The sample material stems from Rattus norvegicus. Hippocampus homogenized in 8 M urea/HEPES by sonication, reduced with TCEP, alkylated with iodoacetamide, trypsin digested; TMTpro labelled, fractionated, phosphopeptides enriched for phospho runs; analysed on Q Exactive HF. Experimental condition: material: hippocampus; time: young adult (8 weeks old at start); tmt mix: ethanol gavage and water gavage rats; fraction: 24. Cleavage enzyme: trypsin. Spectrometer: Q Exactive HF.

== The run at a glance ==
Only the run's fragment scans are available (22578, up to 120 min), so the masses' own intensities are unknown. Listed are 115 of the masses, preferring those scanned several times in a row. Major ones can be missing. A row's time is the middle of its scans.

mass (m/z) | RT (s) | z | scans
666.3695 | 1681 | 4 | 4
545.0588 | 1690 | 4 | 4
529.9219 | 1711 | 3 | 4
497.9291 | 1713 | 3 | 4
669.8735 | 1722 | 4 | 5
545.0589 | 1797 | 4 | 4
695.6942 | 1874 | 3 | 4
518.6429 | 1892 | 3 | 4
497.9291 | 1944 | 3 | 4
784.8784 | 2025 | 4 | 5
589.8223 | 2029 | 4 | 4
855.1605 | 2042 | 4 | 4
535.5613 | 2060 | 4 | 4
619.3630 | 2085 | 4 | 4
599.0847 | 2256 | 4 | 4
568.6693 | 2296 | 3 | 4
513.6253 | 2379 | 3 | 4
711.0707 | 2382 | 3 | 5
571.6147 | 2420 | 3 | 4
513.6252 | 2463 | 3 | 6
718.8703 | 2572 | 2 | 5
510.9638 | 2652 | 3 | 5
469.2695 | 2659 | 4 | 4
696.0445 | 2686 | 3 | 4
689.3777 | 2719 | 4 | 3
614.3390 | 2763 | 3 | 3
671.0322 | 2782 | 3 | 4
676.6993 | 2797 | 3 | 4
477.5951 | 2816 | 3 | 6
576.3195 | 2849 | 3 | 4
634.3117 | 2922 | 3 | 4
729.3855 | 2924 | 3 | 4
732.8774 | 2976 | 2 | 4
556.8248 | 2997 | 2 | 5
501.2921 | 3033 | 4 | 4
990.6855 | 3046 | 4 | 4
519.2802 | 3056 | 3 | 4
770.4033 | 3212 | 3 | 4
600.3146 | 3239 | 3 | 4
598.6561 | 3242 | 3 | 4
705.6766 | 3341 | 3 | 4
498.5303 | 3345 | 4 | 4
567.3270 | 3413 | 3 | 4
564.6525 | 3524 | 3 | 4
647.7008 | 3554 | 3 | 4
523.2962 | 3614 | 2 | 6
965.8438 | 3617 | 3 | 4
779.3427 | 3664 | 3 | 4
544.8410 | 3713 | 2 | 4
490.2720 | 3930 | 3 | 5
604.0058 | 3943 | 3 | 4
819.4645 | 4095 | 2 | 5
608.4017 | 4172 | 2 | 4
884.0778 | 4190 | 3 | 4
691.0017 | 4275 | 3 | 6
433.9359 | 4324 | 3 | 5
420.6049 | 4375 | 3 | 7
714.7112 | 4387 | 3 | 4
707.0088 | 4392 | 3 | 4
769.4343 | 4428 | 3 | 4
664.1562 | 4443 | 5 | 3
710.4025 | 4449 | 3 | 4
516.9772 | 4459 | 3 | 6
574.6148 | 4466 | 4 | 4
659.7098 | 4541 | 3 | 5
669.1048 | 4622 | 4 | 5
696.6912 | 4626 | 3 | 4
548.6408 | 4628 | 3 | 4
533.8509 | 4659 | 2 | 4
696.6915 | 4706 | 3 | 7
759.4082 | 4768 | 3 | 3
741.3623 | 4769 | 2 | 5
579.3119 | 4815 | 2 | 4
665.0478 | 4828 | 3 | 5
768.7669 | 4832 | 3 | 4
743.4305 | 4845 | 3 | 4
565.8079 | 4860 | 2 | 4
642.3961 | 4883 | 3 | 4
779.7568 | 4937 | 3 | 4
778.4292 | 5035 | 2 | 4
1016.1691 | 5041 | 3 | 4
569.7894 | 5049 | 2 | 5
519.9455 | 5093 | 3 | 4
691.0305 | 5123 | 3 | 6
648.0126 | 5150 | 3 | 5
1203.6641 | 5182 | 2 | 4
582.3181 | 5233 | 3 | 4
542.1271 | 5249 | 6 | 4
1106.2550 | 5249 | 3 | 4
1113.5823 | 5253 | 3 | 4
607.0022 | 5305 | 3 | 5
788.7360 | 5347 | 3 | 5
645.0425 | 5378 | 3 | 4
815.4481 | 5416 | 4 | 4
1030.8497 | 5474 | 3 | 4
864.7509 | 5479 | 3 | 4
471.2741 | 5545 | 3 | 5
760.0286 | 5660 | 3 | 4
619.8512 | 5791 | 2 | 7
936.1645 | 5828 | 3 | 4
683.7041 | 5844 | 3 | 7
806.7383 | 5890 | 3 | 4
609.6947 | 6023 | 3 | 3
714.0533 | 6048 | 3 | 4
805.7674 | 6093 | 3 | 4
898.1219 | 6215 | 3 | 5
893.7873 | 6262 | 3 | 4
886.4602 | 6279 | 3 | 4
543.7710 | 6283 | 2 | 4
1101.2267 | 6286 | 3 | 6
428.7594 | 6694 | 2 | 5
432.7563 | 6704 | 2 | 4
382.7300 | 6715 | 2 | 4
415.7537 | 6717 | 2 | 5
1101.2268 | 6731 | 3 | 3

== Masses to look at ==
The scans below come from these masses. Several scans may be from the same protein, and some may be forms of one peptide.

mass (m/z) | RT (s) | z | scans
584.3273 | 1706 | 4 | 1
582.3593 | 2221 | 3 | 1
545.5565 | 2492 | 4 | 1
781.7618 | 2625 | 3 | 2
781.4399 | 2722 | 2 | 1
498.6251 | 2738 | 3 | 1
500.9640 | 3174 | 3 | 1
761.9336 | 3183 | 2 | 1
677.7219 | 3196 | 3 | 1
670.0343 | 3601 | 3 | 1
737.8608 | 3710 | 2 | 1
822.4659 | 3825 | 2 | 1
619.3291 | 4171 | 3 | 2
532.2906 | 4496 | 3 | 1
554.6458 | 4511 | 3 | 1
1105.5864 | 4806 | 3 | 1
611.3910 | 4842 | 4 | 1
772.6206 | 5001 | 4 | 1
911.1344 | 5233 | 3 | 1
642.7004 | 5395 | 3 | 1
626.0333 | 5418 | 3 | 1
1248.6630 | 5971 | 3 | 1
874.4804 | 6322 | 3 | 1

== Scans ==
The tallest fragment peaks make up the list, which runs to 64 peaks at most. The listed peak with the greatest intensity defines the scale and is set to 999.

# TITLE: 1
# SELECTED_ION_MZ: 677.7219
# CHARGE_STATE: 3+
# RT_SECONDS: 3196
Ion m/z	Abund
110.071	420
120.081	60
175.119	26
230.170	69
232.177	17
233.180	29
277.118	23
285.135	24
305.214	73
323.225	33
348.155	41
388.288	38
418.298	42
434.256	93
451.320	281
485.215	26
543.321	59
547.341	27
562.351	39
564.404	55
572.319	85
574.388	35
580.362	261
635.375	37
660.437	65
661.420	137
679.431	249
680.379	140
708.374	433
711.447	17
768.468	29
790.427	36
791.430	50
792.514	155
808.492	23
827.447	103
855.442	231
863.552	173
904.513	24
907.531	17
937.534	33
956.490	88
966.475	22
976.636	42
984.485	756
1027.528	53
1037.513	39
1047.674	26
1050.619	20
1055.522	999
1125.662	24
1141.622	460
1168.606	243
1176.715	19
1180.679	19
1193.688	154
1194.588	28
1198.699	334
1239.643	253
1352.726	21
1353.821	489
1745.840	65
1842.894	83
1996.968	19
Interpretation: [+304.2071]-EHHFEAIALVEK[+304.2071]
Estimated probability: 0.99
Close rivals: none
Source protein: Aflatoxin B1 aldehyde reductase member 2 (Akr7a2, Q8CG45)
Annotation: imm H 110.071; imm F 120.081; int FE 277.118; int HF 285.135; cleaved tag 305.214; int FEA 348.155; b1 434.256; y1 451.320; int HFEA 485.215; a2 543.321; y2-H2O 562.351; y2 580.362; y3-H2O 661.420; y3 679.431; a3 680.379; b3 708.374; y4 792.514; a4 827.447; b4 855.442; y5 863.552; a5 956.490; b5-H2O 966.475; y6 976.636; b5 984.485; a6 1027.528; b6-H2O 1037.513; y7 1047.674; b6 1055.522; b7 1168.606; y8 1176.715; b8 1239.643; b9 1352.726

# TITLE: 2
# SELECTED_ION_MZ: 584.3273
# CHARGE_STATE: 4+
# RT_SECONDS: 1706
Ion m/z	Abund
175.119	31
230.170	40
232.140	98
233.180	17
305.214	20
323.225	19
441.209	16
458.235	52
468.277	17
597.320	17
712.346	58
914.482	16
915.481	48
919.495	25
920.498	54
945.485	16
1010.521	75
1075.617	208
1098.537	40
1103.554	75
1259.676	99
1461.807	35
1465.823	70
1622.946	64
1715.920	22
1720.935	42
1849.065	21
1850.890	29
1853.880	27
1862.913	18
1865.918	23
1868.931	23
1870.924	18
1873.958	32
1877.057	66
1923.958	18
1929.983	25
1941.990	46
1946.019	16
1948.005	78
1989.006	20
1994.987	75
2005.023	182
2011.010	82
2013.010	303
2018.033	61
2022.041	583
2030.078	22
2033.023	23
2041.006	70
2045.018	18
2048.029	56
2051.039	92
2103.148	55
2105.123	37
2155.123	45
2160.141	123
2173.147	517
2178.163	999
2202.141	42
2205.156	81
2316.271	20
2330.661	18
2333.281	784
Interpretation: [+304.2071]-YEDK[+304.2071]DGK[+304.2071]QPEGR
Estimated probability: 0.99
Close rivals: none
Source protein: Aflatoxin B1 aldehyde reductase member 2 (Akr7a2, Q8CG45)
Annotation: y1 175.119; y2 232.140; cleaved tag 305.214; y4-NH3 441.209; y4 458.235; b1 468.277; b2 597.320; b3 712.346; y7 1075.617; b5 1259.676; y9 1622.946; y10-NH3 1720.935; a8 1849.065; b8 1877.057; b10 2103.148

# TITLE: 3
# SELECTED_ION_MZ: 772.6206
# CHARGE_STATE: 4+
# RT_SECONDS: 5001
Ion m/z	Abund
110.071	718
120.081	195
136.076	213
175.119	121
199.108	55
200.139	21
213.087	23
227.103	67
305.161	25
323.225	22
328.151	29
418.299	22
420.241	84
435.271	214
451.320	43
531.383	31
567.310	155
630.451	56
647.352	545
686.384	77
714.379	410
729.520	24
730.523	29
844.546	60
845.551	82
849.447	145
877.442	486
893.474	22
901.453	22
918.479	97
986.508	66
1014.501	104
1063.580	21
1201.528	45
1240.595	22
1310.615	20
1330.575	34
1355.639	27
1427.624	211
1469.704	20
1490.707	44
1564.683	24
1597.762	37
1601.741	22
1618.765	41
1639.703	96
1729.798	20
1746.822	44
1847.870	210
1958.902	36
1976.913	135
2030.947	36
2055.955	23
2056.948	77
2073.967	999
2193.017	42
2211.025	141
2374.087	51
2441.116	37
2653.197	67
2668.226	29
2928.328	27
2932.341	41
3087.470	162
Interpretation: [+304.2071]-DFFYHPETQQYFFDRDPDIFR
Estimated probability: 0.99
Close rivals: none
Source protein: A-type voltage-gated potassium channel KCND2 (Kcnd2, Q63881)
Annotation: imm H 110.071; imm F 120.081; imm Y 136.076; y1 175.119; int PE-CO 199.108; int DP 213.087; int PE 227.103; y2-NH3 305.161; int PET 328.151; b1 420.241; y3 435.271; b2 567.310; y5 647.352; a3 686.384; b3 714.379; a4 849.447; b4 877.442; y7-NH3 901.453; y7 918.479; a5 986.508; b5 1014.501; b7 1240.595; y10-NH3 1310.615; b9 1469.704; y11 1490.707; b10 1597.762; y12-NH3 1601.741; y12 1618.765; y13-NH3 1729.798; y13 1746.822; y14 1847.870; y15-H2O 1958.902; y15 1976.913; y16-H2O 2055.955; y16-NH3 2056.948; y16 2073.967; y17-H2O 2193.017; y17 2211.025; y18 2374.087; b16 2441.116; b18 2653.197; y20 2668.226; p 3087.470

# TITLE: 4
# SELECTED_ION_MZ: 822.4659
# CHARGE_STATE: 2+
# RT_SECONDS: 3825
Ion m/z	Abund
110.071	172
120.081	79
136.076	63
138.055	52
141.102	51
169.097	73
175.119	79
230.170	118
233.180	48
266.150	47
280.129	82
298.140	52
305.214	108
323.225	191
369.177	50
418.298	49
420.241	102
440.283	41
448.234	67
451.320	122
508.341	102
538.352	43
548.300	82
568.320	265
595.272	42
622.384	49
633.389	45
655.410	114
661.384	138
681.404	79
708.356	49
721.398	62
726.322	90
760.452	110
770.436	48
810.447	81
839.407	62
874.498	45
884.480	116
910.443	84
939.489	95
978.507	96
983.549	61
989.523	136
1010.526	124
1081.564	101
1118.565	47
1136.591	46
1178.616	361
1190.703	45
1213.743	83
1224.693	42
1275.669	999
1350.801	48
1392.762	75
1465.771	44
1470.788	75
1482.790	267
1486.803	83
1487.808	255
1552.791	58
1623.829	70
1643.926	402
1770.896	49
Interpretation: [+304.2071]-DQLVNDFGK[+304.2071]
Estimated probability: 0.99
Close rivals: none
Source protein: Diacylglycerol kinase (Dgkh, A0A8I5ZJG9)
Annotation: imm F 120.081; cleaved tag 305.214; b1 420.241; y1 451.320; y2 508.341; b2 548.300; a3 633.389; y3 655.410; b3 661.384; b4 760.452; y4 770.436; b5 874.498; y5 884.480; y6 983.549; b6 989.523; b7 1136.591; y8 1224.693; p 1643.926

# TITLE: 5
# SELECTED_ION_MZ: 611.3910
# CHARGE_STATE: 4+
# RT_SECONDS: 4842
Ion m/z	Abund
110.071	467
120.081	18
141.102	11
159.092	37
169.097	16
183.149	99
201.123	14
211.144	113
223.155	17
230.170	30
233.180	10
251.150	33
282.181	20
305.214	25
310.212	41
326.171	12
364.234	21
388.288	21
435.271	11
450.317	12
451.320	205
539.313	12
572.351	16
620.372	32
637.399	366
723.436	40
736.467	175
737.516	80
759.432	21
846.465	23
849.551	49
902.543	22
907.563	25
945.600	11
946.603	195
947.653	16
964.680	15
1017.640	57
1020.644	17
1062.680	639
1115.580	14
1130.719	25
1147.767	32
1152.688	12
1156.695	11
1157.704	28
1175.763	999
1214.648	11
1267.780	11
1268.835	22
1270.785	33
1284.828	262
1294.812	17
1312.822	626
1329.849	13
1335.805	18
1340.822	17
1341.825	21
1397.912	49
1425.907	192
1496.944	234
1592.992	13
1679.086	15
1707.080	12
Interpretation: [+304.2071]-K[+304.2071]PLDLHLAPLVWK[+304.2071]
Estimated probability: 0.99
Close rivals: none
Source protein: HECT and RLD domain containing E3 ubiquitin protein ligase family member 1 (Herc1, A0A0G2JTT6)
Annotation: imm H 110.071; int AP-CO 141.102; imm W 159.092; int AP 169.097; int PL-CO 183.149; int PL 211.144; int LH-CO 223.155; int LH 251.150; int LAP 282.181; cleaved tag 305.214; int PLV 310.212; int PLD 326.171; int LHL 364.234; int LHLA 435.271; y1 451.320; y2-NH3 620.372; y2 637.399; y3 736.467; b1 737.516; y4 849.551; y5 946.603; b3 947.653; y6 1017.640; b4 1062.680; y7 1130.719; a5 1147.767; b5 1175.763; y8 1267.780; a6 1284.828; b6-H2O 1294.812; b6 1312.822; a7 1397.912; b7 1425.907; b8 1496.944; a10 1679.086; b10 1707.080

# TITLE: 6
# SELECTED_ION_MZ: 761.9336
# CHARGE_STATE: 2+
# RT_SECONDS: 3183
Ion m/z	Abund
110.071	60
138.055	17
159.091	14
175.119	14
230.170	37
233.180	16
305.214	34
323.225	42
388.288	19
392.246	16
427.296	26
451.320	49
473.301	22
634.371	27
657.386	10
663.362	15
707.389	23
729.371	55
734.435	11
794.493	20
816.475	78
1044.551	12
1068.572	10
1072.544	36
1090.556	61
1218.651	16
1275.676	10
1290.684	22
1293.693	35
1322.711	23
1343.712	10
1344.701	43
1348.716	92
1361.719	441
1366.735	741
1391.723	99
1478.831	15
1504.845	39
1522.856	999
Interpretation: [+304.2071]-SLSDTIEK[+304.2071] + a sodium ion in place of a proton (+21.982 Da) (site open)
Estimated probability: 0.35
Close rivals: none
Source protein: Dynactin subunit 1 (Dctn1, P28023), if the peptide is right
Annotation: cleaved tag 305.214; b1 392.246; y1 451.320; b4 707.389; y4 816.475; a7 1044.551; b7 1072.544; p 1522.856

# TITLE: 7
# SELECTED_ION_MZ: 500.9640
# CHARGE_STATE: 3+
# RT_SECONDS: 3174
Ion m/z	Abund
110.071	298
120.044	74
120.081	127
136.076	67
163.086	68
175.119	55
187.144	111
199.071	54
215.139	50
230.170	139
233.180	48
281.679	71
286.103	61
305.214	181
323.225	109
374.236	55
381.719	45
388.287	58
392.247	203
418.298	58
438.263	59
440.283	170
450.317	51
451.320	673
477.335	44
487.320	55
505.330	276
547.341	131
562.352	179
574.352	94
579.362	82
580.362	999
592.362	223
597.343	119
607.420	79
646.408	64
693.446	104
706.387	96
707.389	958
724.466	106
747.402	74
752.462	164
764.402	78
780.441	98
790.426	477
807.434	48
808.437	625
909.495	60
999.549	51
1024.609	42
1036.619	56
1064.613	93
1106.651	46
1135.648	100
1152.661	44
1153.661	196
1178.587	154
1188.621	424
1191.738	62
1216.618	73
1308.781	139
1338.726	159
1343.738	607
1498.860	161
Interpretation: [+304.2071]-SLSDTIEK[+304.2071]
Estimated probability: 0.99
Close rivals: none
Source protein: Dynactin subunit 1 (Dctn1, P28023)
Annotation: int TI-CO 187.144; int TI 215.139; y2-H2O 2+ 281.679; cleaved tag 305.214; b1 392.247; y1 451.320; a2 477.335; b2-H2O 487.320; b2 505.330; y2-H2O 562.352; b3-H2O 574.352; y2 580.362; b3 592.362; y3 693.446; b4 707.389; a5 780.441; b5-H2O 790.426; b5 808.437

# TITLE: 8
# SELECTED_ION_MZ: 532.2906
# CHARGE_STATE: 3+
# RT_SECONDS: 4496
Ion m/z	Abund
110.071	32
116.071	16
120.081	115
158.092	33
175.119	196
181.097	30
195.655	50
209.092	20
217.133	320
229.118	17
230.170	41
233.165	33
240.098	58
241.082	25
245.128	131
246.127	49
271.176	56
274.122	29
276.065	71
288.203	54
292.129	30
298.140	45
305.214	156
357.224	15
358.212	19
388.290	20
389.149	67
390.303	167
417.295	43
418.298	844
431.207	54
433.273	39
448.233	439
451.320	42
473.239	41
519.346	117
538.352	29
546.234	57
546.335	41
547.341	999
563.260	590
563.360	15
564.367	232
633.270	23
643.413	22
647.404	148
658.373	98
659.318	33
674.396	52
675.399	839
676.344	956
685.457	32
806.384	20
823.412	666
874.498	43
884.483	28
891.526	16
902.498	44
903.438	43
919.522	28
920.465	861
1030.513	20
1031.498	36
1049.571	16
Interpretation: [+304.2071]-LEQPFIDC[+57.0215]IR
Estimated probability: 0.99
Close rivals: none
Source protein: Prolyl endopeptidase-like (Prepl, Q5HZA6)
Annotation: imm F 120.081; y1-NH3 158.092; y1 175.119; int PF-CO 217.133; int ID 229.118; int PF 245.128; int C[+57.0215]I-CO 246.127; y2-NH3 271.176; int C[+57.0215]I 274.122; int DC[+57.0215] 276.065; y2 288.203; cleaved tag 305.214; int PFI 358.212; int IDC[+57.0215] 389.149; a1 390.303; b1 418.298; y3-NH3 431.207; y3 448.233; int PFID 473.239; a2 519.346; y4-NH3 546.234; b2 547.341; y4 563.260; int PFIDC[+57.0215] 633.270; a3 647.404; b3-NH3 658.373; y5-NH3 659.318; b3 675.399; y5 676.344; y6-NH3 806.384; y6 823.412; a5 891.526; b5-NH3 902.498; y7-NH3 903.438; b5 919.522; y7 920.465; y8-H2O 1030.513; y8-NH3 1031.498

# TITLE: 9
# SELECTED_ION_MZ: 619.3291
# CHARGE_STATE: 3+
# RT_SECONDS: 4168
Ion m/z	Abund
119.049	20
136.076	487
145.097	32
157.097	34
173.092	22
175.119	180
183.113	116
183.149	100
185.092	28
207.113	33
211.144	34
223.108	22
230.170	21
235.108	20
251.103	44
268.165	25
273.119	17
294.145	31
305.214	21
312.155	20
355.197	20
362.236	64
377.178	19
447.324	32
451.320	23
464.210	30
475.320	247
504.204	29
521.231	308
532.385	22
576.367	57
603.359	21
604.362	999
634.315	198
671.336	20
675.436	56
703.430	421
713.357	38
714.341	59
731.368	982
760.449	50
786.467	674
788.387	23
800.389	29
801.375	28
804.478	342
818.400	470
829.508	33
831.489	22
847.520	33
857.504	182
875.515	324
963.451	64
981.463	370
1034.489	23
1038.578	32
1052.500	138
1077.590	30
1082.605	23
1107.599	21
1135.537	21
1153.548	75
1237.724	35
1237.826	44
Interpretation: [+304.2071]-GLEVTAYSPLGSSDR
Estimated probability: 0.99
Close rivals: none
Source protein: Aldo-keto reductase family 1 member A1 (Akr1a1, P51635)
Annotation: imm Y 136.076; int TA-CO 145.097; int SP-CO 157.097; int TA 173.092; y1 175.119; int PL-CO 183.149; int SP 185.092; int AY-CO 207.113; int PL 211.144; int YS-CO 223.108; int AY 235.108; int YS 251.103; int PLG 268.165; y2-NH3 273.119; cleaved tag 305.214; int SPLG 355.197; b1 362.236; y3 377.178; a2 447.324; y4 464.210; b2 475.320; y5-NH3 504.204; y5 521.231; a3 576.367; b3 604.362; y6 634.315; a4 675.436; b4 703.430; y7-H2O 713.357; y7-NH3 714.341; y7 731.368; b5-H2O 786.467; y8-H2O 800.389; y8-NH3 801.375; b5 804.478; y8 818.400; a6 847.520; b6-H2O 857.504; b6 875.515; y9-H2O 963.451; y9 981.463; y10-H2O 1034.489; b7 1038.578; y10 1052.500; b8-H2O 1107.599; y11-H2O 1135.537; y11 1153.548

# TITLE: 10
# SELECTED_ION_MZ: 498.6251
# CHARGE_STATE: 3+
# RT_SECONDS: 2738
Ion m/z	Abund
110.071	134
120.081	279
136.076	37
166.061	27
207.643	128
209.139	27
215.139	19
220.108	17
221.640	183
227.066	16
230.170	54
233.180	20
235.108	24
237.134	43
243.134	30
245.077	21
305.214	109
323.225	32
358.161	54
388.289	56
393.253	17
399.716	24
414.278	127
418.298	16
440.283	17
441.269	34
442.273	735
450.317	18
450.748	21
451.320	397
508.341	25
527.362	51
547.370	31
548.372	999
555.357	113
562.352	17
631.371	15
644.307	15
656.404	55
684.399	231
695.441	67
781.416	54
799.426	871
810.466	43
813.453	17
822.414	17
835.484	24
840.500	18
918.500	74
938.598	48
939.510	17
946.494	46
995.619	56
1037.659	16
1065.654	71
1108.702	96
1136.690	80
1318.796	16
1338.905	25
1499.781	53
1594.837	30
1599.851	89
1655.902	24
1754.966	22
Interpretation: [+304.2071]-HLEDFPK[+304.2071]
Estimated probability: 0.99
Close rivals: none
Source protein: Small ribosomal subunit protein mS31 (Mrps31, B0BN56)
Annotation: imm H 110.071; imm F 120.081; int LE-CO 215.139; b1 2+ 221.640; int ED-H2O 227.066; int LE 243.134; int ED 245.077; cleaved tag 305.214; int LED 358.161; a1 414.278; b1 442.273; y1 451.320; a2 527.362; y2 548.372; b2 555.357; a3 656.404; b3 684.399; y3 695.441; b4-H2O 781.416; b4 799.426; y4 810.466; a5 918.500; y5 939.510; b5 946.494

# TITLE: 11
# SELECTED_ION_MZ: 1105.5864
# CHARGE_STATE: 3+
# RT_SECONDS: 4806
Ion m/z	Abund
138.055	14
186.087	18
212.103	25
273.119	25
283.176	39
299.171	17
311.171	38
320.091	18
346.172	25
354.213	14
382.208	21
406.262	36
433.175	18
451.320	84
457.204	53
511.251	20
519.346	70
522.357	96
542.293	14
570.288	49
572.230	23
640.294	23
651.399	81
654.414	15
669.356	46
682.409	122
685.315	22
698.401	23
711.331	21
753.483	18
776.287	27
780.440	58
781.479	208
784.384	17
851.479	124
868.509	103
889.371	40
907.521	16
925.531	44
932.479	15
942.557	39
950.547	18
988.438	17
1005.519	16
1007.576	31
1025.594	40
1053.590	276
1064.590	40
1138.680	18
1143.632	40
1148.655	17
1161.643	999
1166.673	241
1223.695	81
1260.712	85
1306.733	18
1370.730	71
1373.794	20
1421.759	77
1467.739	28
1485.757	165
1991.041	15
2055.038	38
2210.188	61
Interpretation: [+304.2071]-TIYVSGQIGM[+15.9949]DPSSGQLVPGGVAEEAK[+304.2071]
Estimated probability: 0.99
Close rivals: none
Source protein: 2-iminobutanoate/2-iminopropanoate deaminase (Rida, P52759)
Annotation: int GQ 186.087; int PGG 212.103; int SGQ 273.119; int GQI 299.171; int VPGG 311.171; int GM[+15.9949]D 320.091; y4-NH3 2+ 382.208; b1 406.262; int IGM[+15.9949]D 433.175; y1 451.320; int PSSGQ 457.204; int PGGVAE 511.251; b2 519.346; y2 522.357; int PSSGQL 570.288; y3 651.399; a3 654.414; b3 682.409; a4 753.483; y4 780.440; b4 781.479; y5 851.479; b5 868.509; b6-H2O 907.521; b6 925.531; y6 950.547; y7 1007.576; a7 1025.594; b7 1053.590; y8 1064.590; a8 1138.680; y9-H2O 1143.632; b8-H2O 1148.655; y9 1161.643; b8 1166.673; b9 1223.695; y10 1260.712; b10-CH4SO 1306.733; b10 1370.730; y11 1373.794; b11-CH4SO 1421.759; b11-H2O 1467.739; b11 1485.757; b17-CH4SO 1991.041; b17 2055.038

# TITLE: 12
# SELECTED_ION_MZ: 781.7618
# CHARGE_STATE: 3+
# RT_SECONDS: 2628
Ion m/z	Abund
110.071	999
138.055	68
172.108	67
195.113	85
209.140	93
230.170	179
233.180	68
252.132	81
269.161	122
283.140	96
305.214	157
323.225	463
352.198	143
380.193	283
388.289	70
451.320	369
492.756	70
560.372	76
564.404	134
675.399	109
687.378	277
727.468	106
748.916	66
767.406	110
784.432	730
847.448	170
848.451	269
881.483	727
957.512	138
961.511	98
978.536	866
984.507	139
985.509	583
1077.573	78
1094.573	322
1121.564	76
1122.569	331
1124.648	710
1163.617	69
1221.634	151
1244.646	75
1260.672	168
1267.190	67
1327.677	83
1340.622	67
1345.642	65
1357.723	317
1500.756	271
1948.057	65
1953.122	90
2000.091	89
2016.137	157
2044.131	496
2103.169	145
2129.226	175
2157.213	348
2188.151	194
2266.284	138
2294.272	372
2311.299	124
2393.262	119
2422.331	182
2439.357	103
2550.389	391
Interpretation: not identified

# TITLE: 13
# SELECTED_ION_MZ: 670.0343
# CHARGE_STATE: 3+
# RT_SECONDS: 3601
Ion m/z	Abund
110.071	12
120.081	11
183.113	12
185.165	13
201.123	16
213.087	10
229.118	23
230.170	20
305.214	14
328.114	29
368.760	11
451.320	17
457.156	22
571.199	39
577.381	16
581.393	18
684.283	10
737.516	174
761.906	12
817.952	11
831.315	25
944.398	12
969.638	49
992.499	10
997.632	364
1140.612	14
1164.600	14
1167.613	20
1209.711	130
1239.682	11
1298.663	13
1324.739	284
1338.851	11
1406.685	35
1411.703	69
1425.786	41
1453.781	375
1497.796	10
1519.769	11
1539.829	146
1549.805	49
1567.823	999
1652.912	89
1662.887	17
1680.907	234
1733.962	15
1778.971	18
Interpretation: none found

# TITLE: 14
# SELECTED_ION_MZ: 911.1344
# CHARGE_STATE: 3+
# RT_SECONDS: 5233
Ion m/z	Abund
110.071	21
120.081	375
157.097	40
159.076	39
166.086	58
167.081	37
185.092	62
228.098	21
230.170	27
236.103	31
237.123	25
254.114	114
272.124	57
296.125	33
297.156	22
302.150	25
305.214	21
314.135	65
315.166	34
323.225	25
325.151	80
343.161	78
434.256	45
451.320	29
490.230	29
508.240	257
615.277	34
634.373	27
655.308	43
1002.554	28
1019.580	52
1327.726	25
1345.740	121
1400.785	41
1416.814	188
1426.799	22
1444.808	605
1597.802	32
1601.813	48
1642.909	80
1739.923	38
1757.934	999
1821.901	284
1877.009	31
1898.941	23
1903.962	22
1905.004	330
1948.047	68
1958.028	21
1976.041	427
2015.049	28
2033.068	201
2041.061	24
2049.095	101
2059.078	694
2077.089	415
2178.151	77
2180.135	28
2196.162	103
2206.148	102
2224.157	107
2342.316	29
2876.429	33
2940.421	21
Interpretation: [+304.2071]-ETVTQRPGATVPTDFATFPSSAF
Estimated probability: 0.99
Close rivals: none
Source protein: Dynactin subunit 1 (Dctn1, P28023)
Annotation: imm F 120.081; int PS-CO 157.097; int SA 159.076; y1 166.086; int PS-H2O 167.081; int PS 185.092; y2 237.123; int PSS-H2O 254.114; int PSS 272.124; int PTD-H2O 296.125; cleaved tag 305.214; int PTD 314.135; int PSSA 343.161; b1 434.256; y5-H2O 490.230; y5 508.240; b3 634.373; y6 655.308; b6-NH3 1002.554; b6 1019.580; b10-H2O 1327.726; b10 1345.740; a11 1416.814; b11-H2O 1426.799; b11 1444.808; b13 1642.909; b14-H2O 1739.923; b14 1757.934; a15 1877.009; b15 1905.004; a16 1948.047; b16-H2O 1958.028; b16 1976.041; a17 2049.095; b17-H2O 2059.078; b17 2077.089; a18 2196.162; b18-H2O 2206.148; b18 2224.157

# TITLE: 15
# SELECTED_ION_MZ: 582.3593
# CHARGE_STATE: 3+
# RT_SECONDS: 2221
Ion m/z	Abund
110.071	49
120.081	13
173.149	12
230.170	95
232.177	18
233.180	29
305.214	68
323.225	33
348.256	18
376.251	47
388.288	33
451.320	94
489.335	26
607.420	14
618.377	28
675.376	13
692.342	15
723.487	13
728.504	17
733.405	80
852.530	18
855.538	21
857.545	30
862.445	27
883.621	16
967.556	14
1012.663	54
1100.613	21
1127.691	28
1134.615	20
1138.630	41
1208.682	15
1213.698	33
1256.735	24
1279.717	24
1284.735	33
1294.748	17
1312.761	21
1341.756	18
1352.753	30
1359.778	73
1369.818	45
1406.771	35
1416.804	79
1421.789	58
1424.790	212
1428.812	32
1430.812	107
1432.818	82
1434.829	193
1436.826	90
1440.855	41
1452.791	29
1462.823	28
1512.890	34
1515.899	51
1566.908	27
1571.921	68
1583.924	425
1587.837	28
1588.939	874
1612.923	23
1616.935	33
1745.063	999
Interpretation: [+304.2071]-ALEDEK[+304.2071]K[+304.2071]
Estimated probability: 0.90
Close rivals: none
Source protein: Guanylate cyclase soluble subunit beta-1 (Gucy1b1, P20595)
Annotation: cleaved tag 305.214; a1 348.256; b1 376.251; y1 451.320; b2 489.335; b3 618.377; b4 733.405; b5 862.445; y2 883.621; y3 1012.663; y4 1127.691; y5 1256.735; b6 1294.748; y6 1369.818; p 1745.063

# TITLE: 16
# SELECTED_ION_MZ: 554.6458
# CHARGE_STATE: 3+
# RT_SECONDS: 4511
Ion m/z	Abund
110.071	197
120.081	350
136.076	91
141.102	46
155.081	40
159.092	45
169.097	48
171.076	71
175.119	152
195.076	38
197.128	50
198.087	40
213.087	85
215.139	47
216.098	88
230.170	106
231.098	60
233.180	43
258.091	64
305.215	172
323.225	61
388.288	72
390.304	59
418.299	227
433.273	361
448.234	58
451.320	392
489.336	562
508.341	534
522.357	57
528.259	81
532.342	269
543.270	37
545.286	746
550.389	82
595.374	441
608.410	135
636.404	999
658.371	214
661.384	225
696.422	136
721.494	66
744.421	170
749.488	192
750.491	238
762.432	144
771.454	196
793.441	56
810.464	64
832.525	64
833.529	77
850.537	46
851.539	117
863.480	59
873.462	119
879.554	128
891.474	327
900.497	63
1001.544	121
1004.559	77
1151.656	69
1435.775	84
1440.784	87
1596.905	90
Interpretation: [+304.2071]-QVETELLPC[+57.0215]LR
Estimated probability: 0.99
Close rivals: none
Source protein: Aflatoxin B1 aldehyde reductase member 2 (Akr7a2, Q8CG45)
Annotation: y1 175.119; cleaved tag 305.215; b1 433.273; y3 448.234; y4-NH3 528.259; b2 532.342; y4 545.286; y5 658.371; b3 661.384; b4-H2O 744.421; b4 762.432; y6 771.454; a5 863.480; b5-H2O 873.462; b5 891.474; y7 900.497; y8 1001.544; b6 1004.559

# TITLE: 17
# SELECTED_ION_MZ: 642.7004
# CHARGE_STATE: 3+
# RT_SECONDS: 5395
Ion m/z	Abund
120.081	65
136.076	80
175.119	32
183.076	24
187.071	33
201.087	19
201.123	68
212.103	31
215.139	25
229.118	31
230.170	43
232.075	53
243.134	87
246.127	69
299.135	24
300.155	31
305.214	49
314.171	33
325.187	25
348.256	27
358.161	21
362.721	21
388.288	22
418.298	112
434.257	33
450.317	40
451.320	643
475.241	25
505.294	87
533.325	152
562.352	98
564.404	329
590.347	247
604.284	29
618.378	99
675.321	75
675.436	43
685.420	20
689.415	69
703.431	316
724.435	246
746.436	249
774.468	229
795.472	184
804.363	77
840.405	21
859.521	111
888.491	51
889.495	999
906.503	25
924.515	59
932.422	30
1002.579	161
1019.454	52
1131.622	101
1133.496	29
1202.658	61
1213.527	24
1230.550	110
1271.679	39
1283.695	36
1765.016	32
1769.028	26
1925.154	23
Interpretation: [+304.2071]-LN[+0.9840]GLADLEAC[+57.0215]IK[+304.2071]
Estimated probability: 0.99
Close rivals: none
Source protein: Prolyl endopeptidase-like (Prepl, Q5HZA6)
Annotation: int EA-H2O 183.076; int AD 187.071; int EA 201.087; int DL-CO 201.123; int LE-CO 215.139; int DL 229.118; int AC[+57.0215] 232.075; int LE 243.134; int LAD 300.155; cleaved tag 305.214; int LEA 314.171; int DLE 358.161; y3 2+ 362.721; b1 418.298; y1 451.320; b2 533.325; a3 562.352; y2 564.404; b3 590.347; a4 675.436; b4-H2O 685.420; b4 703.431; y3 724.435; b5 774.468; y4 795.472; b6 889.495; y5-H2O 906.503; y5 924.515; b7 1002.579; b8 1131.622; b9 1202.658

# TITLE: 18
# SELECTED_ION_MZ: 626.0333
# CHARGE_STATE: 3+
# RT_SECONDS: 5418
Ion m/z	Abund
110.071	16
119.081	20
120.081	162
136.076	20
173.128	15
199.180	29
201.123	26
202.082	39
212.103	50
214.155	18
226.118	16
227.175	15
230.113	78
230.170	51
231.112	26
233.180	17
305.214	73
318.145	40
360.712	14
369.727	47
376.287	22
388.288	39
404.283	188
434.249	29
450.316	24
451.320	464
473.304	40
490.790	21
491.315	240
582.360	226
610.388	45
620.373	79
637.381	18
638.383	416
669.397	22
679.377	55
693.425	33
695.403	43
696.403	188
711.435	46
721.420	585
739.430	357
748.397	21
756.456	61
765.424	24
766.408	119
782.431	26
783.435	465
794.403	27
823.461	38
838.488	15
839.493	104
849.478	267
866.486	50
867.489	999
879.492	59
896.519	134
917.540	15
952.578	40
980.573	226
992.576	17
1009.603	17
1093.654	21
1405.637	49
Interpretation: [+304.2071]-VSFTQIISNMK[+304.2071]
Estimated probability: 0.99
Close rivals: none
Source protein: Small ribosomal subunit protein mS31 (Mrps31, B0BN56)
Annotation: imm F 120.081; int IS-CO 173.128; int II-CO 199.180; int IS 201.123; int SN 202.082; int TQ-H2O 212.103; int II 227.175; int TQ 230.113; cleaved tag 305.214; a1 376.287; b1 404.283; y1 451.320; b2-H2O 473.304; b2 491.315; y2 582.360; a3 610.388; b3-H2O 620.373; b3 638.383; y3-NH3 679.377; y3 696.403; a4 711.435; b4-H2O 721.420; b4 739.430; y4-H2O 765.424; y4-NH3 766.408; y4 783.435; a5 839.493; b5-H2O 849.478; b5 867.489; y5-NH3 879.492; y5 896.519; a6 952.578; b6 980.573; y6-NH3 992.576; y6 1009.603; b7 1093.654

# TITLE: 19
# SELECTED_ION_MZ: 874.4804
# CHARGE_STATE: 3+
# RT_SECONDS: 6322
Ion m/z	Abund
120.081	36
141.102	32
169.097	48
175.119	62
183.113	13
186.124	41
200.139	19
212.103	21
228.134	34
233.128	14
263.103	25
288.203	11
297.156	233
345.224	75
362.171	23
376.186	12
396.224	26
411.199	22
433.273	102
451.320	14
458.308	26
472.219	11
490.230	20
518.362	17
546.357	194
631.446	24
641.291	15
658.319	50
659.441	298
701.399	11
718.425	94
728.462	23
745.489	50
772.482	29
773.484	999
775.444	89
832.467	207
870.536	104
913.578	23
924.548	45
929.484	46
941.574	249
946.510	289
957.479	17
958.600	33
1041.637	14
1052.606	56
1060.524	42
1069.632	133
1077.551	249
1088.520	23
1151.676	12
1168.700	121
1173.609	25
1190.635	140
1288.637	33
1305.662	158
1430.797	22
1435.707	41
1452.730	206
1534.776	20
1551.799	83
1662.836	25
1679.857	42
Interpretation: [+304.2071]-QLLNPAQVFDLMNGGPYLGLR isolated at M+1
Estimated probability: 0.99
Close rivals: none
Source protein: Diacylglycerol kinase (Dgkh, A0A8I5ZJG9)
Annotation: imm F 120.081; int PA-CO 141.102; int PA 169.097; y1 175.119; int LN-CO 200.139; int NP 212.103; int LN 228.134; int FD 263.103; y2 288.203; int PAQ 297.156; y3 345.224; int VFD 362.171; int FDL 376.186; int LNPA 396.224; int NPAQ 411.199; b1 433.273; y4 458.308; int QVFD 490.230; a2 518.362; b2 546.357; a3 631.446; int PAQVFD 658.319; b3 659.441; y6-NH3 701.399; y6 718.425; a4 745.489; b4 773.484; y7 775.444; y8 832.467; b5 870.536; a6 913.578; b6-NH3 924.548; y9-NH3 929.484; b6 941.574; y9 946.510; a7 1041.637; b7-NH3 1052.606; y10-NH3 1060.524; b7 1069.632; y10 1077.551; b8-NH3 1151.676; b8 1168.700; y11-NH3 1173.609; y11 1190.635; y12-NH3 1288.637; y12 1305.662; b10 1430.797; y13-NH3 1435.707; y13 1452.730; y14-NH3 1534.776; y14 1551.799; y15-NH3 1662.836; y15 1679.857

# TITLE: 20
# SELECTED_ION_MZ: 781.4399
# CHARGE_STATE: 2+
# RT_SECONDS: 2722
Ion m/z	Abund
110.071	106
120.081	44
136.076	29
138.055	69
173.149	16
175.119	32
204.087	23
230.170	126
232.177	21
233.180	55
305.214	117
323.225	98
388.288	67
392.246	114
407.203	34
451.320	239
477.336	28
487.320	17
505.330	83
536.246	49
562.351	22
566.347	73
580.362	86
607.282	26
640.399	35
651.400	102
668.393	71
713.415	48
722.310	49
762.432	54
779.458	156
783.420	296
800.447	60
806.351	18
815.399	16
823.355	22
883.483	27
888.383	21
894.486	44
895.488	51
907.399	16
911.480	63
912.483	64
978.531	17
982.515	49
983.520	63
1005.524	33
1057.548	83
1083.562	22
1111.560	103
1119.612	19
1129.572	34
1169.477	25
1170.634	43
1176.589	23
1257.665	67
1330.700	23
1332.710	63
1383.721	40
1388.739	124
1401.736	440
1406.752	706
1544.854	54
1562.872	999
Interpretation: [+304.2071]-SLYDQAEK[+304.2071]
Estimated probability: 0.99
Close rivals: none
Source protein: 26S proteasome non-ATPase regulatory subunit 3 (Psmd3, A6HIT6)
Annotation: imm Y 136.076; cleaved tag 305.214; b1 392.246; y1 451.320; a2 477.336; b2-H2O 487.320; b2 505.330; y2-H2O 562.351; y2 580.362; a3 640.399; y3 651.400; b3 668.393; y4-NH3 762.432; y4 779.458; b4 783.420; a5 883.483; y5 894.486; b5 911.480; b5 isotope 912.483; b6 982.515; y6 1057.548; a7 1083.562; b7 1111.560; y7 1170.634

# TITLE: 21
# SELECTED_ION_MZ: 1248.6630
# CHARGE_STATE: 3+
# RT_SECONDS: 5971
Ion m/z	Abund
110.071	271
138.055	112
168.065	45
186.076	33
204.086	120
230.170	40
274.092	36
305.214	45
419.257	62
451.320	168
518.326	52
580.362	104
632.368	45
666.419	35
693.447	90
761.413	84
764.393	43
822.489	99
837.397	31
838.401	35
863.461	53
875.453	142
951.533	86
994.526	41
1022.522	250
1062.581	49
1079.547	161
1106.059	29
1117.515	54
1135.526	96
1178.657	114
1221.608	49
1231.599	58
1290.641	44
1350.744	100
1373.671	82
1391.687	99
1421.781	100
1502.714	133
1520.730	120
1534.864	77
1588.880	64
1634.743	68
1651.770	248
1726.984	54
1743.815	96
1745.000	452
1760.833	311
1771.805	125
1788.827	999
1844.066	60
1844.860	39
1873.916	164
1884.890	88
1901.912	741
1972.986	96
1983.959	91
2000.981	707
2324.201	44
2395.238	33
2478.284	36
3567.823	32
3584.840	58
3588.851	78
Interpretation: unassigned

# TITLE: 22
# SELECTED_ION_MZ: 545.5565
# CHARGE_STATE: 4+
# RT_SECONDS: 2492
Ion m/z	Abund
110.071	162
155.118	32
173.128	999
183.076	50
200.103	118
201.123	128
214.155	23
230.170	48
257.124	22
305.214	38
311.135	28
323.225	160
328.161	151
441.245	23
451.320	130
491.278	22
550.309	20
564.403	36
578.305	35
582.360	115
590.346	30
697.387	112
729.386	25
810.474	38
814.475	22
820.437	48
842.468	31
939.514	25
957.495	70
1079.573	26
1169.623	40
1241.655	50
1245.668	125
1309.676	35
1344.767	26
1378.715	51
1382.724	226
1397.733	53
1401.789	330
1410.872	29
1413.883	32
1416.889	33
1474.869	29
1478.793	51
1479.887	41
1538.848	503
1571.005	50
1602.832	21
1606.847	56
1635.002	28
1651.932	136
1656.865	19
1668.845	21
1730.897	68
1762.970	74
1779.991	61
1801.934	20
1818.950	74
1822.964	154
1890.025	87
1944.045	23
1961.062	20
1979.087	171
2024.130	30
Interpretation: [+304.2071]-TVAQQIHGTEIDMK[+304.2071]
Estimated probability: 0.90
Close rivals: none
Source protein: Guanylate cyclase soluble subunit beta-1 (Gucy1b1, P20595)
Annotation: imm H 110.071; cleaved tag 305.214; y1 451.320; y2 582.360; y3 697.387; y10-H2O 2+ 729.386; y4 810.474; b5-H2O 814.475; y5 939.514; y7-H2O 1079.573; y12-H2O 1656.865

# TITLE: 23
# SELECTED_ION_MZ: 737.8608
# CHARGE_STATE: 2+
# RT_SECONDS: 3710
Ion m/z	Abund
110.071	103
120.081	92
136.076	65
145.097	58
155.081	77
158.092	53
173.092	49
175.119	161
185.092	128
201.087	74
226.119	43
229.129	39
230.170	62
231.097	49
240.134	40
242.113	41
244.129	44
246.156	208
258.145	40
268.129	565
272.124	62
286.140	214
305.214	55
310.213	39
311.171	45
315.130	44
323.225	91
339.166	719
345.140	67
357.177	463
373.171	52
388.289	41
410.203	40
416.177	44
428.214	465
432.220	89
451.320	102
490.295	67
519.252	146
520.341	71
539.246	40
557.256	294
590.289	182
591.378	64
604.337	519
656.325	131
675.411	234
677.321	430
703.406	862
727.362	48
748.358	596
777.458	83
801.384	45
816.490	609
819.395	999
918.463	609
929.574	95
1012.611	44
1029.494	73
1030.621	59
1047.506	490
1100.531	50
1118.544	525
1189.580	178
Interpretation: [+42.0106]-AATAAEVAASASGEAR
Estimated probability: 0.99
Close rivals: none
Source protein: Hypoxia inducible factor 1 subunit alpha inhibitor (Hif1an, B0BNG5)
Annotation: int AT-CO 145.097; int AT-H2O 155.081; y1-NH3 158.092; int AT 173.092; y1 175.119; b2 185.092; int AE 201.087; int ATA-H2O 226.119; y2-NH3 229.129; int ATA 244.129; y2 246.156; a3 258.145; b3-H2O 268.129; int AAE 272.124; b3 286.140; b4-H2O 339.166; int ASGE 345.140; b4 357.177; int TAAE 373.171; y9 2+ 410.203; b5 428.214; y4 432.220; y5 519.252; b6-H2O 539.246; b6 557.256; y6 590.289; b7 656.325; y7 677.321; b8 727.362; y8 748.358; y9-H2O 801.384; y9 819.395; y10 918.463; y11-H2O 1029.494; y11 1047.506; b13 1100.531; y12 1118.544; y13 1189.580

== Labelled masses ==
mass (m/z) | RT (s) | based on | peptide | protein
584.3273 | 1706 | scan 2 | [+304.2071]-YEDK[+304.2071]DGK[+304.2071]QPEGR | Akr7a2
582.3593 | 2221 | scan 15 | [+304.2071]-ALEDEK[+304.2071]K[+304.2071] | Gucy1b1
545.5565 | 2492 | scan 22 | [+304.2071]-TVAQQIHGTEIDMK[+304.2071] | Gucy1b1
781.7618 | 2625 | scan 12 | unlabelled | -
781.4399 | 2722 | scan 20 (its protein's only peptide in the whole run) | [+304.2071]-SLYDQAEK[+304.2071] | Psmd3 (rests on one peptide)
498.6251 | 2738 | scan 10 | [+304.2071]-HLEDFPK[+304.2071] | Mrps31
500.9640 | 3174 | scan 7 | [+304.2071]-SLSDTIEK[+304.2071] | Dctn1
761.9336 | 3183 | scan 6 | [+304.2071]-SLSDTIEK[+304.2071] + a sodium ion in place of a proton (+21.982 Da) (site open) (only a guess) | Dctn1, if the peptide is right
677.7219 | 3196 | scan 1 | [+304.2071]-EHHFEAIALVEK[+304.2071] | Akr7a2
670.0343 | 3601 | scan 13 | unlabelled | -
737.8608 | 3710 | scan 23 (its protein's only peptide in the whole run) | [+42.0106]-AATAAEVAASASGEAR | Hif1an (rests on one peptide)
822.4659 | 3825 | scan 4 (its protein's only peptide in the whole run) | [+304.2071]-DQLVNDFGK[+304.2071] | Dgkh (rests on one peptide)
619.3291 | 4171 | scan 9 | [+304.2071]-GLEVTAYSPLGSSDR | Akr1a1
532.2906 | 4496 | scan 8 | [+304.2071]-LEQPFIDC[+57.0215]IR | Prepl
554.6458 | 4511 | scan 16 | [+304.2071]-QVETELLPC[+57.0215]LR | Akr7a2
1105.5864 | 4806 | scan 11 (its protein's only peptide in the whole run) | [+304.2071]-TIYVSGQIGM[+15.9949]DPSSGQLVPGGVAEEAK[+304.2071] | Rida (rests on one peptide)
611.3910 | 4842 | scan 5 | [+304.2071]-K[+304.2071]PLDLHLAPLVWK[+304.2071] | Herc1
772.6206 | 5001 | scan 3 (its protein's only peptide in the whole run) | [+304.2071]-DFFYHPETQQYFFDRDPDIFR | Kcnd2 (rests on one peptide)
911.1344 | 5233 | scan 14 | [+304.2071]-ETVTQRPGATVPTDFATFPSSAF | Dctn1
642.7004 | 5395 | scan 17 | [+304.2071]-LN[+0.9840]GLADLEAC[+57.0215]IK[+304.2071] | Prepl
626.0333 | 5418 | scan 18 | [+304.2071]-VSFTQIISNMK[+304.2071] | Mrps31
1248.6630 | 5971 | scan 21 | unlabelled | -
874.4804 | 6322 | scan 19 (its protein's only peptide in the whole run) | [+304.2071]-QLLNPAQVFDLMNGGPYLGLR isolated at M+1 | Dgkh (rests on one peptide)

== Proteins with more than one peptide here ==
- Scans 1, 2 and 16: 3 peptides of Aflatoxin B1 aldehyde reductase member 2 (Akr7a2, Q8CG45). These scans cover residues 214-224, 247-258 and 275-286 of its 367 residues.
- Scans 4 and 19: 2 peptides of Diacylglycerol kinase (Dgkh, A0A8I5ZJG9). These scans cover residues 546-566 and 787-795 of its 1349 residues.
- Scans 7 and 14: 2 peptides of Dynactin subunit 1 (Dctn1, P28023). These scans cover residues 1196-1203 and 1211-1233 of its 1280 residues. Scan 6 may belong here too.
- Scans 8 and 17: 2 peptides of Prolyl endopeptidase-like (Prepl, Q5HZA6). These scans cover residues 152-161 and 528-539 of its 726 residues.
- Scans 10 and 18: 2 peptides of Small ribosomal subunit protein mS31 (Mrps31, B0BN56). These scans cover residues 190-200 and 328-334 of its 387 residues.
- Scans 15 and 22: 2 peptides of Guanylate cyclase soluble subunit beta-1 (Gucy1b1, P20595). These scans cover residues 152-165 and 382-388 of its 619 residues.